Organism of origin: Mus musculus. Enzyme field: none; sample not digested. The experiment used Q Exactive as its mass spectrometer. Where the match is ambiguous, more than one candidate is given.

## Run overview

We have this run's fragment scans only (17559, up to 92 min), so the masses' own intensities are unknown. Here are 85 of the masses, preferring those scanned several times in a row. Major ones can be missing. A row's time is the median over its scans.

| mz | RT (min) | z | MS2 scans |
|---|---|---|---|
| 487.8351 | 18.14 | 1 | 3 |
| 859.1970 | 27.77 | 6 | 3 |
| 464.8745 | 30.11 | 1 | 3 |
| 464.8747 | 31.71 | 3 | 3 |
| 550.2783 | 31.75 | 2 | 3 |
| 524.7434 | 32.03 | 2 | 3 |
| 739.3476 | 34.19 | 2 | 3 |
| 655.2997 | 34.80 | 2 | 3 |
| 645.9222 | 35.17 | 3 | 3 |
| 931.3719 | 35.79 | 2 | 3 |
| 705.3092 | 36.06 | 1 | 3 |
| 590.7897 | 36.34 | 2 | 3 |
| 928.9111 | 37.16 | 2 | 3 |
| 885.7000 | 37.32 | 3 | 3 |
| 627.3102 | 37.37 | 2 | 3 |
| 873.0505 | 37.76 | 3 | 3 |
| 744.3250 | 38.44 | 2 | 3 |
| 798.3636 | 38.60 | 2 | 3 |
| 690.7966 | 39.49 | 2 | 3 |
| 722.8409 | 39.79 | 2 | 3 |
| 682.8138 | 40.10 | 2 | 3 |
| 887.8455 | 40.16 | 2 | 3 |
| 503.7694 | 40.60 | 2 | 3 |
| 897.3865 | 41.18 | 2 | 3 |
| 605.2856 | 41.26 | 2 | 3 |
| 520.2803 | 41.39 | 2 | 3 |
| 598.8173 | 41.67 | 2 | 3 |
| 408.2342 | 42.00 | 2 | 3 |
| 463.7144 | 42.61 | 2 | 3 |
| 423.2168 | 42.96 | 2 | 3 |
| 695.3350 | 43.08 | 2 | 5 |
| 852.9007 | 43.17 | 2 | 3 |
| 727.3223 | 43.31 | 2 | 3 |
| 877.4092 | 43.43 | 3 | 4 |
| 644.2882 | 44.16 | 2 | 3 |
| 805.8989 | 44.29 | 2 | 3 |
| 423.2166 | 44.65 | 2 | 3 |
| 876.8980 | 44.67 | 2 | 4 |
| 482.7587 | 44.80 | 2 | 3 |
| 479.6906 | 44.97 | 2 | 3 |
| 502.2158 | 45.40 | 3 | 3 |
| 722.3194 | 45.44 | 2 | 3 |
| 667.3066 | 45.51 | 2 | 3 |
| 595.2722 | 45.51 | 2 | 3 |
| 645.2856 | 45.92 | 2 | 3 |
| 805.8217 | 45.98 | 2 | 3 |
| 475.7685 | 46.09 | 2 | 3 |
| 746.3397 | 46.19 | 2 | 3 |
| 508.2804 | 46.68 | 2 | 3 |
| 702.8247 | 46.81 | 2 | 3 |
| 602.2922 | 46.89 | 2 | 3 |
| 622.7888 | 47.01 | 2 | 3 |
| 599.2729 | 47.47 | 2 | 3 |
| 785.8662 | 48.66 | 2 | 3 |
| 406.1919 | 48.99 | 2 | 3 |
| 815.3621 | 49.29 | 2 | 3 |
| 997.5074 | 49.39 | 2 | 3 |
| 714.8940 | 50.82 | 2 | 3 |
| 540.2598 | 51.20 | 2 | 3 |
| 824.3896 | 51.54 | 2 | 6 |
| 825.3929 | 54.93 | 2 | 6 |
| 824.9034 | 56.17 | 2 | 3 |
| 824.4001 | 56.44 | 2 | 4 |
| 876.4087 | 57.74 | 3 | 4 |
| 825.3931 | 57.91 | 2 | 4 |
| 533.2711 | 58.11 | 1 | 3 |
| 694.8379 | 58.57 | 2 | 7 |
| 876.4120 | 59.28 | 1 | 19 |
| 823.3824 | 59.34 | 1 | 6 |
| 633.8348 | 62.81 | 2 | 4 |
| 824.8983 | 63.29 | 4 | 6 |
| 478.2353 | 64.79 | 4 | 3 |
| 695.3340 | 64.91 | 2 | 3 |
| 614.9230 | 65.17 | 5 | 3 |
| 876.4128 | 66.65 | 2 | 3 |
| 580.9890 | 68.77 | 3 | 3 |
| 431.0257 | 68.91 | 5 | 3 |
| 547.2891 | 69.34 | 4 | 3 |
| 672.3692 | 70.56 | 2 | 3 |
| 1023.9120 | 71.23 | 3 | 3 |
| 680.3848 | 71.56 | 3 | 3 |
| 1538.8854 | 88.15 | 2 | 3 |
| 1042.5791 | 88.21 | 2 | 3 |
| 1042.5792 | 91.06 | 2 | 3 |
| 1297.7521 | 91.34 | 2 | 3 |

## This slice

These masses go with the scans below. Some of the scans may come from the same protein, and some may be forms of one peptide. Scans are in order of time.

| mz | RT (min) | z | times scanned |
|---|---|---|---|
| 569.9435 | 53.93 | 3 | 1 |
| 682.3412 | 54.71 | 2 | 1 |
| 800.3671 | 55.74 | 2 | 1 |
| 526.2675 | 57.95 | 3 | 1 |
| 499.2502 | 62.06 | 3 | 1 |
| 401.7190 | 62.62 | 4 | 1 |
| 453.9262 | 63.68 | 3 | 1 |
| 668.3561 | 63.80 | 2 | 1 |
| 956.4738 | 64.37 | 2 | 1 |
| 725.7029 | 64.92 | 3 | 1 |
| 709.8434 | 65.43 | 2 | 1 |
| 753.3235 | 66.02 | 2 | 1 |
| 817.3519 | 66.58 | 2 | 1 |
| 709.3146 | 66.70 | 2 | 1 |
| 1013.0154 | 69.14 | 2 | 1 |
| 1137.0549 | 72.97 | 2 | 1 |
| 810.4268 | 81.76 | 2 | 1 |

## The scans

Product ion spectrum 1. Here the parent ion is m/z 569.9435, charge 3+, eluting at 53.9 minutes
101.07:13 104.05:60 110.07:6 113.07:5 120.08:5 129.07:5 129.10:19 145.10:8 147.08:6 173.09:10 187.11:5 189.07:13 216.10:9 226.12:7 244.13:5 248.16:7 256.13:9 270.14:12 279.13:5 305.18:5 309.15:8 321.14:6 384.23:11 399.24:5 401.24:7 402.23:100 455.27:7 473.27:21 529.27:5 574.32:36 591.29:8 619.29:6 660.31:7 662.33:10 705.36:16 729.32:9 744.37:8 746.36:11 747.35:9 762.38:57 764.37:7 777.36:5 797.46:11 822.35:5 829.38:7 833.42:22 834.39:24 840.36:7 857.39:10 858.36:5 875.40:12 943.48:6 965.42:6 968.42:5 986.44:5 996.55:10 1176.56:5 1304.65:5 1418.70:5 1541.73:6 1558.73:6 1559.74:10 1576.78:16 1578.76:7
Putative peptide: MGTNKGASQAGMTAPGTK, 0.99
Source protein: Calponin-1 (Cnn1, Q08091)
Interpreted peaks:
101.07	immonium Q
104.05	immonium M
129.07	int(GA)
129.10	y1-H2O
145.10	int(TA-CO)
173.09	int(TA)
189.07	b2
216.10	int(TN)
226.12	int(APG)
248.16	y2
256.13	int(PGT)
270.14	int(TAP)
305.18	y3
384.23	y4-H2O
402.23	y4
473.27	y5
574.32	y6
660.31	b7
705.36	y7
744.37	y8-H2O
747.35	b8
762.38	y8
833.42	y9
857.39	b9-H2O
875.40	b9
986.44	b11-NH3
1176.56	y13
1304.65	y14
1418.70	y15
1559.74	y17-NH3
1576.78	y17

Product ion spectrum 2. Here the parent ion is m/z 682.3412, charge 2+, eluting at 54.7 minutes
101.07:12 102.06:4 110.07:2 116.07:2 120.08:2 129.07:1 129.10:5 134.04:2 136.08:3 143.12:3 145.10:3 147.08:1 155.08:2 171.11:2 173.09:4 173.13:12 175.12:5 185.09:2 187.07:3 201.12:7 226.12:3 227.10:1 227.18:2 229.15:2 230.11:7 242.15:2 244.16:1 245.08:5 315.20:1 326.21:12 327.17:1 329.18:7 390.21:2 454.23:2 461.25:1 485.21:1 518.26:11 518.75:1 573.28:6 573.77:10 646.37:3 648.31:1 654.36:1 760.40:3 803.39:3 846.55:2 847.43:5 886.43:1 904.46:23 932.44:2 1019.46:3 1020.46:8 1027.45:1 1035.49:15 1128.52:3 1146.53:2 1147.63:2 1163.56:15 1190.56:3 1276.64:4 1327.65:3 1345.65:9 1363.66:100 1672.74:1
Putative peptide: SLQMGSNKGASQR, 0.99
Source protein: Calponin-1 (Cnn1, Q08091)
Interpreted peaks:
173.13	a2
175.12	y1
201.12	b2
329.18	b3
390.21	y3
461.25	y4
518.26	y5
573.28	y11-H2O^2
573.77	y11-NH3^2
646.37	y6
760.40	y7
847.43	y8
904.46	y9
1035.49	y10
1146.53	y11-NH3
1163.56	y11
1276.64	y12
1363.66	parent

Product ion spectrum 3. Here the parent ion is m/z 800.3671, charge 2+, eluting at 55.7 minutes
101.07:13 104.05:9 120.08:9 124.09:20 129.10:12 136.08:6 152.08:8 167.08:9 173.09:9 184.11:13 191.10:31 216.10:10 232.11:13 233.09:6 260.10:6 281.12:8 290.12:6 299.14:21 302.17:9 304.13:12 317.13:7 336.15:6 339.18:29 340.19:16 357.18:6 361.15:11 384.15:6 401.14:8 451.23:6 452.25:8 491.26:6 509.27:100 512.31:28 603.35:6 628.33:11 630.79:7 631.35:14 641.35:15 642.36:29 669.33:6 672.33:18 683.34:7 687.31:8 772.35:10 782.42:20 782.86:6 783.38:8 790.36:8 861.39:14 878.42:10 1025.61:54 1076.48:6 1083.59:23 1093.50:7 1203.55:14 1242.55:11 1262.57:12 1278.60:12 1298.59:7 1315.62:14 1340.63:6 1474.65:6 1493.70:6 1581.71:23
Putative peptide: QMGTNKFASQQGMTA, 0.90
Source protein: Calponin-1 (Cnn1, Q08091)
Interpreted peaks:
104.05	immonium M
120.08	immonium F
173.09	y2-H2O
191.10	y2
232.11	a2
260.10	b2
290.12	int(MGT)
304.13	y3-H2O
317.13	b3
361.15	y4-H2O
401.14	b4-NH3
491.26	int(TNKF)
630.79	b12-H2O^2
790.36	b7-NH3
861.39	b8-NH3
878.42	b8
1076.48	b10-NH3
1093.50	b10
1203.55	b11-H2O
1278.60	b12
1340.63	y13

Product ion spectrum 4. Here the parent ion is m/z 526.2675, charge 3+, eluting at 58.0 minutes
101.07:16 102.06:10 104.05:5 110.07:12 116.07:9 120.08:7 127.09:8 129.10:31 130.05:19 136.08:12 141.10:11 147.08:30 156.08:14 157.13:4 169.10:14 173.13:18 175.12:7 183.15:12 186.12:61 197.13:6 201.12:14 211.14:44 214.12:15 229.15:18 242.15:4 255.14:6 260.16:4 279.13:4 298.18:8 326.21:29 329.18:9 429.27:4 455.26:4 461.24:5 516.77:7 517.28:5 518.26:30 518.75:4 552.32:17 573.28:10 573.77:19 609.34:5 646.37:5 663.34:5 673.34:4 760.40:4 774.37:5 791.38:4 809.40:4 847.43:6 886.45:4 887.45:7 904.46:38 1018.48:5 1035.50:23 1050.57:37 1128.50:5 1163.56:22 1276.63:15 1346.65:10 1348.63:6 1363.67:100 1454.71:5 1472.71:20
Against scan 2, this peptide measures about 213.11 Da heavier. Recurring here: scan 2's y5, y6, y7, y8, y9, y10, y11 and y12.
Putative peptide: NVSLQMGSNKGASQR, 0.99
Source protein: Calponin-1 (Cnn1, Q08091)
Interpreted peaks:
101.07	immonium Q
104.05	immonium M
173.13	int(SL-CO)
175.12	y1
186.12	a2
201.12	int(SL)
214.12	b2
242.15	int(LQ)
329.18	int(SLQ)
461.24	y4
518.26	y5
573.28	y11-H2O^2
573.77	y11-NH3^2
646.37	y6
673.34	b6
760.40	y7
847.43	y8
886.45	y9-H2O
904.46	y9
1018.48	y10-NH3
1035.50	y10
1163.56	y11
1276.63	y12
1346.65	y13-NH3
1363.67	y13

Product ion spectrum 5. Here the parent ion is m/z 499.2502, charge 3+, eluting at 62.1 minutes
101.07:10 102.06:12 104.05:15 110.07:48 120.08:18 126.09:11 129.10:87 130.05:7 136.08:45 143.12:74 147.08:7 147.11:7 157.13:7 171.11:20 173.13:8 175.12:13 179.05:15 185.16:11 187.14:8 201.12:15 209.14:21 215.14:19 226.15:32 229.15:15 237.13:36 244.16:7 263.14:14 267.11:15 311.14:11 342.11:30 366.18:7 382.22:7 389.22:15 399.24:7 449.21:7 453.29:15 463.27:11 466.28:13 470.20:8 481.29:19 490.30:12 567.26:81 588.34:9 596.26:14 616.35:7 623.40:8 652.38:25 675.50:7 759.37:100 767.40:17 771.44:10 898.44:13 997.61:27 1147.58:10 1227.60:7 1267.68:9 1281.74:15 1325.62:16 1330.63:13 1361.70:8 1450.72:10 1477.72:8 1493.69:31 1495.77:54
Putative peptide: GLPRQVYDPKYC[Carbamidomethyl], 0.90
Source protein: Calponin-1 (Cnn1, Q08091)
Interpreted peaks:
101.07	immonium Q
136.08	immonium Y
143.12	a2
171.11	b2
179.05	y1
342.11	y2
382.22	int(PRQ)
389.22	int(PKY)
470.20	y3
481.29	int(PRQV)
567.26	y4
759.37	int(PRQVYD)
1325.62	y10

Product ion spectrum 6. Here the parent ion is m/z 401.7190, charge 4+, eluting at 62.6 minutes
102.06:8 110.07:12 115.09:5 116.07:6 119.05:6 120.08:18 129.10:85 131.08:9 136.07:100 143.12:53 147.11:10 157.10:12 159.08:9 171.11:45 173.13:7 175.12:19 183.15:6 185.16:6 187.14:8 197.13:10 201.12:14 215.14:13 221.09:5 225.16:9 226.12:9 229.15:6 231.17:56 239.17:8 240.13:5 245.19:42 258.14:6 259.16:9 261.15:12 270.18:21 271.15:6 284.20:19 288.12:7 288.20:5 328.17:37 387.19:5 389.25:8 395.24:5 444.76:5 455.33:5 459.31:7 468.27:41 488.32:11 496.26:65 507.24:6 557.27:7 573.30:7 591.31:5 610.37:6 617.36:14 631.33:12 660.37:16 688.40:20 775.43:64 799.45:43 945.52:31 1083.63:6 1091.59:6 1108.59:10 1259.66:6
Putative peptide: NRGPAYGLSAEVKNK, 0.99
Source protein: Calponin-1 (Cnn1, Q08091)
Interpreted peaks:
102.06	immonium E
129.10	y1-H2O
131.08	y2^2
136.07	immonium Y
147.11	y1
226.12	int(GPA)
240.13	int(GLS-H2O)
258.14	int(GLS)
261.15	y2
271.15	b2
288.12	int(SAE)
328.17	b3
387.19	int(SAEV)
389.25	y3
444.76	y8^2
468.27	a5
488.32	y4
496.26	b5
617.36	y5
688.40	y6
775.43	y7
945.52	y9
1108.59	y10
1259.66	y12-NH3

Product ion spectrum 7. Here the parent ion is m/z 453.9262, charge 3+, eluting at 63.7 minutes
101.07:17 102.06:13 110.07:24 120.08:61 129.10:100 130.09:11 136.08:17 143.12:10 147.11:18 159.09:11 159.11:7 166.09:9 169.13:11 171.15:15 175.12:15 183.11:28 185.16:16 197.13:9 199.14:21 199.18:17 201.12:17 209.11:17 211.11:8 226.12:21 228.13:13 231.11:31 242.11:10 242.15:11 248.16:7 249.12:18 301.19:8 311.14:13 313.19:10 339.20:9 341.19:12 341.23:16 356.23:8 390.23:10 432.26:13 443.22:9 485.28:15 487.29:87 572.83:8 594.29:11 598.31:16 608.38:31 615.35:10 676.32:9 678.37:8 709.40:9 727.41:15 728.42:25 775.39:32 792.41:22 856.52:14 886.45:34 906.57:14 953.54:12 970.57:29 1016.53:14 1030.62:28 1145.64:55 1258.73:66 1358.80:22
Putative peptide: EFINKLQPGSVK, 0.99
Source protein: Calponin-1 (Cnn1, Q08091)
Interpreted peaks:
102.06	a1
120.08	immonium F
129.10	y1-H2O
130.09	y1-NH3
147.11	y1
242.11	int(PGS)
249.12	a2
339.20	int(LQP)
356.23	int(INK)
390.23	y4
487.29	y5
598.31	y6-NH3
615.35	y6
727.41	b6-H2O
728.42	y7
856.52	y8
953.54	y9-NH3
970.57	y9

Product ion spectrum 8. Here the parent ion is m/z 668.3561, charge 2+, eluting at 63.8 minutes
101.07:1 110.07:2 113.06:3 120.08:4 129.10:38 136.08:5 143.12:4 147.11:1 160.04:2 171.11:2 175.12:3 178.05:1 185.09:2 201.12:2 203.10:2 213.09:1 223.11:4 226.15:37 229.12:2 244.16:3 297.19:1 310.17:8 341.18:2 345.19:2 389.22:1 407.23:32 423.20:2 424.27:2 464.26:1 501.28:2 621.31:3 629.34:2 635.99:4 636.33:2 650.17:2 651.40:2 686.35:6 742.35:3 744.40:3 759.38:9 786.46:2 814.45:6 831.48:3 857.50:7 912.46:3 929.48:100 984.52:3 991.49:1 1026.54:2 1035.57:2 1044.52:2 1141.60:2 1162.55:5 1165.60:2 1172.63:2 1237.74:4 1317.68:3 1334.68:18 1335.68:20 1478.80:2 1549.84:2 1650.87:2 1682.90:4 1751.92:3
Against scan 5, this peptide measures about 160.03 Da lighter. Recurring here: scan 5's b2. Shifted by that mass: scan 5's y3 to 310.17 (y2 here), y4 to 407.23 (y3 here), y10 to 1165.60 (y9 here).
Putative peptide: GLPRQVYDPKY, 0.99
Source protein: Calponin-1 (Cnn1, Q08091)
Interpreted peaks:
136.08	immonium Y
143.12	a2
171.11	b2
185.09	int(DP-CO)
213.09	int(DP)
226.15	int(PK)
310.17	y2
341.18	int(DPK)
389.22	y3-H2O
407.23	y3
424.27	b4
759.38	int(PRQVYD)
786.46	a7
814.45	b7
929.48	b8
1026.54	b9
1165.60	y9

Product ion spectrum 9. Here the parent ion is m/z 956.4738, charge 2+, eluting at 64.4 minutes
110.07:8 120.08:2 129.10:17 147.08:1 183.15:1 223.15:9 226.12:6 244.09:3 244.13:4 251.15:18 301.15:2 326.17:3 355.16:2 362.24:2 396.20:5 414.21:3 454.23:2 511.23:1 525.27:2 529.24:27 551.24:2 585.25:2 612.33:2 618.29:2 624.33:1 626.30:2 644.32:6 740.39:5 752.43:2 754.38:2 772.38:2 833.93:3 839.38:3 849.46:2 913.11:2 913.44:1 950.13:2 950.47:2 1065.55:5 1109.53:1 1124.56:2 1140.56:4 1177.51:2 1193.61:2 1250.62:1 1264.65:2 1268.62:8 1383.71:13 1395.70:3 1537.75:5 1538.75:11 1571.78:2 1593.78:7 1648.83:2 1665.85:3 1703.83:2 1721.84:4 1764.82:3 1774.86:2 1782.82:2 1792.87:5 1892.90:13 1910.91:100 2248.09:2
Putative peptide: HLYDPKLGTDQPLDQAT, 0.99
Source protein: Calponin-1 (Cnn1, Q08091)
Interpreted peaks:
110.07	immonium H
223.15	a2
251.15	b2
301.15	y3-H2O
326.17	int(PLD)
396.20	b3-H2O
414.21	b3
454.23	int(DQPL)
511.23	b4-H2O
525.27	int(PLDQA)
529.24	b4
612.33	int(PKLGTD)
644.32	y6
754.38	b6
772.38	y7
849.46	b7-H2O
1140.56	b10
1250.62	b11-H2O
1268.62	b11
1383.71	y13
1593.78	b14
1703.83	b15-H2O
1721.84	b15
1774.86	y16
1792.87	b16

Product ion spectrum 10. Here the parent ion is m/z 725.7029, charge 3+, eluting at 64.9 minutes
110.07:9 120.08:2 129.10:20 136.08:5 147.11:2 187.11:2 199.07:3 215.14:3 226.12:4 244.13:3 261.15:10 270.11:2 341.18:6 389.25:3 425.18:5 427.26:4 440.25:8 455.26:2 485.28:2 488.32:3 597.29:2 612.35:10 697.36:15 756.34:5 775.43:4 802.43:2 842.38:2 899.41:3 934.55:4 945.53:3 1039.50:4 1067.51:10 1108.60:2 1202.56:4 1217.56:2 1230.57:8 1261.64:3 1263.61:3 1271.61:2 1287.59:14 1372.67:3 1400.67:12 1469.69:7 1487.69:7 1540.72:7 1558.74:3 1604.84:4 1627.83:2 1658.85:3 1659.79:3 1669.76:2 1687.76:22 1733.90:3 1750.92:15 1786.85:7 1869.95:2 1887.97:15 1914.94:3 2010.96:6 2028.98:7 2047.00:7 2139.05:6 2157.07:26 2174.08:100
Against scan 6, the neutral mass is about 571.24 Da heavier. Recurring here: scan 6's y1, y2, y3, y4, y7, y9 and y10. Moved by the same mass: that scan's b2 to 842.38 (b7 here), b3 to 899.41 (b8 here), b5 to 1067.51 (b10 here).
Putative peptide: [Acetyl]-SSAHFNRGPAYGLSAEVKNK, 0.99
Source protein: Calponin-1 (Cnn1, Q08091)
Interpreted peaks:
110.07	immonium H
120.08	immonium F
129.10	y1-H2O
136.08	immonium Y
147.11	y1
199.07	b2-H2O
226.12	int(GPA)
244.13	y2-NH3
261.15	y2
270.11	b3-H2O
389.25	y3
425.18	b4
488.32	y4
775.43	y7
802.43	y15^2
842.38	b7
899.41	b8
945.53	y9
1039.50	a10
1067.51	b10
1108.60	y10
1202.56	a11
1230.57	b11
1287.59	b12
1372.67	a13
1400.67	b13
1469.69	b14-H2O
1487.69	b14
1540.72	b15-H2O
1558.74	b15
1659.79	a16
1669.76	b16-H2O
1687.76	b16
1733.90	y16-NH3
1750.92	y16
1786.85	b17
1869.95	y17-H2O
1887.97	y17
1914.94	b18
2010.96	b19-H2O
2028.98	b19

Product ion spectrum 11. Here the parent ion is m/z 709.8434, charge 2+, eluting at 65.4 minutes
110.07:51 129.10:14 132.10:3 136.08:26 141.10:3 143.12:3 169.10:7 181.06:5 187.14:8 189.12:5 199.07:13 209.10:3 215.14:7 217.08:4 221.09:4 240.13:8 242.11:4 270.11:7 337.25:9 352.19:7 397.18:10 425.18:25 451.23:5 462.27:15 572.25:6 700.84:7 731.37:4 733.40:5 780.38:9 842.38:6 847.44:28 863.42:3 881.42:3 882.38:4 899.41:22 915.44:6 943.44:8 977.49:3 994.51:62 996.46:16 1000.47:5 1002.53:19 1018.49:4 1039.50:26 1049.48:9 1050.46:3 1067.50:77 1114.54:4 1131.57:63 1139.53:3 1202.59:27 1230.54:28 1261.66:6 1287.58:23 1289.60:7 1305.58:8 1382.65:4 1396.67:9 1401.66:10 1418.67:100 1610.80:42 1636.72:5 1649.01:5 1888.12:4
Relative to scan 10, the neutral mass is about 756.41 Da lighter. The peaks in common include that scan's b4, b7, b8, b10 and b12. Shifted by that mass: scan 10's y10 to 352.19 (y3 here), y16 to 994.51 (y9 here), y17 to 1131.57 (y10 here).
Putative peptide: [Acetyl]-SSAHFNRGPAYGL, 0.99
Source protein: Calponin-1 (Cnn1, Q08091)
Interpreted peaks:
110.07	immonium H
132.10	y1
136.08	immonium Y
141.10	int(PA-CO)
169.10	int(PA)
189.12	y2
199.07	b2-H2O
209.10	int(AH)
217.08	b2
221.09	int(YG)
270.11	b3-H2O
352.19	y3
397.18	a4
425.18	b4
572.25	b5
700.84	parent-H2O^2
733.40	y7
842.38	b7
847.44	y8
882.38	b8-NH3
899.41	b8
977.49	y9-NH3
994.51	y9
996.46	b9
1039.50	a10
1049.48	b10-H2O
1050.46	b10-NH3
1067.50	b10
1114.54	y10-NH3
1131.57	y10
1202.59	y11
1287.58	b12
1418.67	parent

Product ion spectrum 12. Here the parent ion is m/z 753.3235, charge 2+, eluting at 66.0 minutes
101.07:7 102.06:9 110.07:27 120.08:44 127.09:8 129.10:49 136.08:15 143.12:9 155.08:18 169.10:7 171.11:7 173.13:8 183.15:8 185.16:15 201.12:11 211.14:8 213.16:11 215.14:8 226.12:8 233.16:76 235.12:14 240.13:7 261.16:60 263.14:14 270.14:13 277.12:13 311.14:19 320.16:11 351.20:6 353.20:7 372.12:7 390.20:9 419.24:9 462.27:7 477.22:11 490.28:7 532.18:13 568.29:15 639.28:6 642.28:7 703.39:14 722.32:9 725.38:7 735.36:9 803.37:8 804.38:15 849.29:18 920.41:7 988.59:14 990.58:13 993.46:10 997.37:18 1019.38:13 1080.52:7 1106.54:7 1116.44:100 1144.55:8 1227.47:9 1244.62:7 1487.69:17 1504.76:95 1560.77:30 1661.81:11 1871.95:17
Putative peptide: IFEPGLGMEHC[Carbamidomethyl]DT, 0.90
Source protein: Calponin-1 (Cnn1, Q08091)
Interpreted peaks:
102.06	y1-H2O
110.07	immonium H
120.08	immonium F
233.16	a2
261.16	b2
390.20	b3
532.18	y4
849.29	y7
1019.38	y9
1116.44	y10
1227.47	y11-H2O

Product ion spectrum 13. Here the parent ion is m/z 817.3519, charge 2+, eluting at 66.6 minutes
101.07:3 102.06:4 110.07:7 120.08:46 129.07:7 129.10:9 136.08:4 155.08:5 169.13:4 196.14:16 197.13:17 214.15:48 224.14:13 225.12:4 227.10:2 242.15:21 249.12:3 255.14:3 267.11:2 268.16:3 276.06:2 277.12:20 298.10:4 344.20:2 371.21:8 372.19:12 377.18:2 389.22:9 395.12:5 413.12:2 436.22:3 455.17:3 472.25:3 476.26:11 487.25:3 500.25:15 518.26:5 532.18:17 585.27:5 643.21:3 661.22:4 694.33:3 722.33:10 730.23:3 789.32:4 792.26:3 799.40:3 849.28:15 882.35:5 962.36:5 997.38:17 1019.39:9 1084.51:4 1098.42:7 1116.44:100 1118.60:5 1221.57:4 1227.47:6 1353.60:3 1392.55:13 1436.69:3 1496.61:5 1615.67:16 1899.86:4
Against scan 12, the neutral mass is about 128.06 Da heavier. The peaks in common include scan 12's y4, y7, y9 and y10. Moved by the same mass: that scan's b2 to 389.22 (b3 here), b3 to 518.26 (b4 here).
Putative peptide: QIFEPGLGMEHC[Carbamidomethyl]DT, 0.99
Source protein: Calponin-1 (Cnn1, Q08091)
Interpreted peaks:
102.06	y1-H2O
110.07	immonium H
120.08	immonium F
155.08	int(PG)
214.15	a2
224.14	b2-H2O
225.12	b2-NH3
227.10	int(EP)
242.15	b2
249.12	int(FE-CO)
267.11	int(EH)
268.16	int(PGL)
276.06	int(C[Carbamidomethyl]D)
277.12	int(FE)
298.10	int(HC[Carbamidomethyl])
371.21	b3-H2O
372.19	b3-NH3
389.22	b3
395.12	y3
413.12	int(HC[Carbamidomethyl]D)
455.17	int(GMEH)
487.25	int(IFEP)
500.25	b4-H2O
518.26	b4
532.18	y4
585.27	int(PGLGME)
643.21	y5-H2O
661.22	y5
792.26	y6
849.28	y7
962.36	y8
1019.39	y9
1084.51	b10-H2O
1098.42	y10-H2O
1116.44	y10
1221.57	b11-H2O
1227.47	y11-H2O
1392.55	y12
1496.61	b13-H2O

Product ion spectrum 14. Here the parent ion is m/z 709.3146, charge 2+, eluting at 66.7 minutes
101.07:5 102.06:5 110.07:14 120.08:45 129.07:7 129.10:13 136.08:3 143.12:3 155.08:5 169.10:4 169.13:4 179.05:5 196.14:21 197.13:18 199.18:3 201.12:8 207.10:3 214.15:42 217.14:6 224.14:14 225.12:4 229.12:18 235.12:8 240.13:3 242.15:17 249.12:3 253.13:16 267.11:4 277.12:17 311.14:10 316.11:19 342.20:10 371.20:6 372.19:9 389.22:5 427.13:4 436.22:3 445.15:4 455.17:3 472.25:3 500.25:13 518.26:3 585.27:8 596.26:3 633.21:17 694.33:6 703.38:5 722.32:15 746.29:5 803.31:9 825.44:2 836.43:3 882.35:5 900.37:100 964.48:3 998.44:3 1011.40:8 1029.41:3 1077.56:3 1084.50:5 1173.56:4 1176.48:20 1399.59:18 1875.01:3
Compared with scan 13, this peptide measures about 216.07 Da lighter. Recurring here: scan 13's b2, b3 and b4. Moved by the same mass: scan 13's y3 to 179.05 (y1 here), y4 to 316.11 (y2 here), y5 to 445.15 (y3 here), y7 to 633.21 (y5 here), y8 to 746.29 (y6 here).
Putative peptide: QIFEPGLGMEHC[Carbamidomethyl], 0.99
Source protein: Calponin-1 (Cnn1, Q08091)
Interpreted peaks:
101.07	immonium Q
102.06	immonium E
110.07	immonium H
120.08	immonium F
155.08	int(PG)
179.05	y1
214.15	a2
224.14	b2-H2O
225.12	b2-NH3
242.15	b2
249.12	int(FE-CO)
267.11	int(EH)
277.12	int(FE)
316.11	y2
371.20	b3-H2O
372.19	b3-NH3
389.22	b3
427.13	y3-H2O
445.15	y3
455.17	int(GMEH)
500.25	b4-H2O
518.26	b4
585.27	int(PGLGME)
633.21	y5
746.29	y6
803.31	y7
882.35	y8-H2O
900.37	y8
1011.40	y9-H2O
1029.41	y9
1084.50	b10-H2O
1176.48	y10
Probable second peptide in the scan: VELLQEQNIVPH (2+), giving b2 229.12, y2 253.13, b3 342.20, y7 836.43, y8 964.48, y9 1077.56

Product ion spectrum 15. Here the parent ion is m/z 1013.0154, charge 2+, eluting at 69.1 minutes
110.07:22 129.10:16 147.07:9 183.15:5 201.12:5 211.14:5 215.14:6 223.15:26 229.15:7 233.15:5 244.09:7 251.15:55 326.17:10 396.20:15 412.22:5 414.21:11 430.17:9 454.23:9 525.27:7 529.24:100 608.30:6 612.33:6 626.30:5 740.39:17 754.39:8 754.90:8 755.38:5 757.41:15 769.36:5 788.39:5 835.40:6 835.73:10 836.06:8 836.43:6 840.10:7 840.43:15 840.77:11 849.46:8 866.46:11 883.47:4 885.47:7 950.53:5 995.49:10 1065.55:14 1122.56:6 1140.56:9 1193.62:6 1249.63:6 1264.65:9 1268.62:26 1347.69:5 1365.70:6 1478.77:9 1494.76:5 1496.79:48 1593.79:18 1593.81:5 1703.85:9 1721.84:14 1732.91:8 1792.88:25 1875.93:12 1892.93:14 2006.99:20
Relative to scan 9, the neutral mass is about 113.08 Da heavier. Recurring here: scan 9's b3, b4, b6, b10, b11, b14, b15 and b16. Moved by the same mass: scan 9's y6 to 757.41 (y7 here), y7 to 885.47 (y8 here), y13 to 1496.79 (y14 here).
Putative peptide: HLYDPKLGTDQPLDQATI, 0.99
Source protein: Calponin-1 (Cnn1, Q08091)
Interpreted peaks:
110.07	immonium H
211.14	int(PL)
215.14	y2-H2O
223.15	a2
233.15	y2
244.09	int(DQ)
251.15	b2
326.17	int(PLD)
396.20	b3-H2O
414.21	b3
454.23	int(DQPL)
525.27	int(PLDQA)
529.24	b4
612.33	int(PKLGTD)
740.39	y7-NH3
754.39	b6
757.41	y7
788.39	b14-H2O^2
849.46	b7-H2O
885.47	y8
1122.56	b10-H2O
1140.56	b10
1268.62	b11
1347.69	b12-H2O
1365.70	b12
1478.77	b13
1496.79	y14
1593.79	b14
1593.81	y15-H2O
1703.85	b15-H2O
1721.84	b15
1792.88	b16
1875.93	b17-H2O

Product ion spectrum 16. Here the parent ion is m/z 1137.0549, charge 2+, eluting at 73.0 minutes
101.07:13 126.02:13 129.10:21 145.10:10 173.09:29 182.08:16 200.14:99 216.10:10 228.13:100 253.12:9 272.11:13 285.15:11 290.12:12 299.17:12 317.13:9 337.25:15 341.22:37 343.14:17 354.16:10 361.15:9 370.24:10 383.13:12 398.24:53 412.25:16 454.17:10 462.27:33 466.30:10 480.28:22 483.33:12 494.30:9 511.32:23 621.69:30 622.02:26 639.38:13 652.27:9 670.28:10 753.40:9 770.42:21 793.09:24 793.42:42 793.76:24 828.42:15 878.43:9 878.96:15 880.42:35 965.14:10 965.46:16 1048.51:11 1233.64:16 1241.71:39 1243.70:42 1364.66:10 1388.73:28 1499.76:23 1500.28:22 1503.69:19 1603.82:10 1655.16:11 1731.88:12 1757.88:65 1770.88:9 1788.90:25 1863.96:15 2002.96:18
Putative peptide: NIIGLQMGTNKFASQQGMTAY, 0.99
Source protein: Calponin-1 (Cnn1, Q08091)
Interpreted peaks:
145.10	int(TA-CO)
173.09	int(TA)
182.08	y1
200.14	a2
216.10	int(TN)
228.13	b2
253.12	y2
272.11	int(MGT-H2O)
290.12	int(MGT)
299.17	int(GLQ)
317.13	int(QMG)
341.22	b3
354.16	y3
361.15	int(GMTA)
370.24	a4
398.24	b4
412.25	int(IGLQ)
483.33	a5
494.30	b5-NH3
511.32	b5
639.38	b6
652.27	y6-H2O
670.28	y6
753.40	b7-NH3
770.42	b7
1388.73	b13
1503.69	y14
1603.82	b15
1731.88	b16
1770.88	b17-H2O
1788.90	b17
2002.96	b19-H2O

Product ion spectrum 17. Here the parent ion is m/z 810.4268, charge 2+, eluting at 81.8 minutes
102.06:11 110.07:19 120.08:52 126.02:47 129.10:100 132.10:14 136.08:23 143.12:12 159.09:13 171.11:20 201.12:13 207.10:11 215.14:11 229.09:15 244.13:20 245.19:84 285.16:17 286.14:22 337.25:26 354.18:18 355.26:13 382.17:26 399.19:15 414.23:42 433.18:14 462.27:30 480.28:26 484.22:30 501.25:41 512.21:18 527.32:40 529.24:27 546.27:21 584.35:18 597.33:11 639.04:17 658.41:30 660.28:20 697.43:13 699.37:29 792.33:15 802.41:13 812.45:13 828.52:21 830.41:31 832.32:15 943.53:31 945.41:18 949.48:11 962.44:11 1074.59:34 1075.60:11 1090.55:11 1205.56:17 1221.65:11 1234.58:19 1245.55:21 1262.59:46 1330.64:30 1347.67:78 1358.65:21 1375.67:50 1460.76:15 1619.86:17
Putative peptide: IGNNFMDGLKDGIIL, 0.99
Source protein: Calponin-1 (Cnn1, Q08091)
Interpreted peaks:
120.08	immonium F
132.10	y1
143.12	a2
171.11	b2
245.19	y2
285.16	b3
286.14	int(DGL)
382.17	b4-NH3
414.23	int(DGLK)
433.18	int(GNNF)
529.24	b5-NH3
546.27	b5
658.41	y6
660.28	b6-NH3
792.33	b7
828.52	y8
832.32	b8-NH3
945.41	b9-NH3
962.44	b9
1074.59	y10
1205.56	b11
1221.65	y11
1234.58	a12
1245.55	b12-NH3
1262.59	b12
1347.67	a13
1358.65	b13-NH3
1375.67	b13
1619.86	parent

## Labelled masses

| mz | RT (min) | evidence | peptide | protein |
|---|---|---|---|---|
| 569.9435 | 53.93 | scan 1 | MGTNKGASQAGMTAPGTK | Cnn1 |
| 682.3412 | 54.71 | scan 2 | SLQMGSNKGASQR | Cnn1 |
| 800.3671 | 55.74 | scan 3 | QMGTNKFASQQGMTA | Cnn1 |
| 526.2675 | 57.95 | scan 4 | NVSLQMGSNKGASQR | Cnn1 |
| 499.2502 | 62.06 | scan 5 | GLPRQVYDPKYC[Carbamidomethyl] | Cnn1 |
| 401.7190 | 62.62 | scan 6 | NRGPAYGLSAEVKNK | Cnn1 |
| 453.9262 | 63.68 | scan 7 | EFINKLQPGSVK | Cnn1 |
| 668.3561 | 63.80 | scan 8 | GLPRQVYDPKY | Cnn1 |
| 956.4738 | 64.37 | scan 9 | HLYDPKLGTDQPLDQAT | Cnn1 |
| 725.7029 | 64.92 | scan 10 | [Acetyl]-SSAHFNRGPAYGLSAEVKNK | Cnn1 |
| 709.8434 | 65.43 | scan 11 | [Acetyl]-SSAHFNRGPAYGL | Cnn1 |
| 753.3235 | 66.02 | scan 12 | IFEPGLGMEHC[Carbamidomethyl]DT | Cnn1 |
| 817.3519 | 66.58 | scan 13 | QIFEPGLGMEHC[Carbamidomethyl]DT | Cnn1 |
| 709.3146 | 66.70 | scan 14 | QIFEPGLGMEHC[Carbamidomethyl] | Cnn1 |
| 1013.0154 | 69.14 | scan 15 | HLYDPKLGTDQPLDQATI | Cnn1 |
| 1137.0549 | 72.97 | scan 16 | NIIGLQMGTNKFASQQGMTAY | Cnn1 |
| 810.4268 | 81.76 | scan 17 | IGNNFMDGLKDGIIL | Cnn1 |

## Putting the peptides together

- Scans 1, 2, 3, 4, 5, 6, 7, 8, 9, 10, 11, 12, 13, 14, 15, 16 and 17: 17 peptides of Calponin-1 (Cnn1, Q08091). These scans cover residues 2-21, 46-60, 62-73, 162-182, 187-204, 208-225, 227-240, 242-256 and 262-273 of its 297 residues.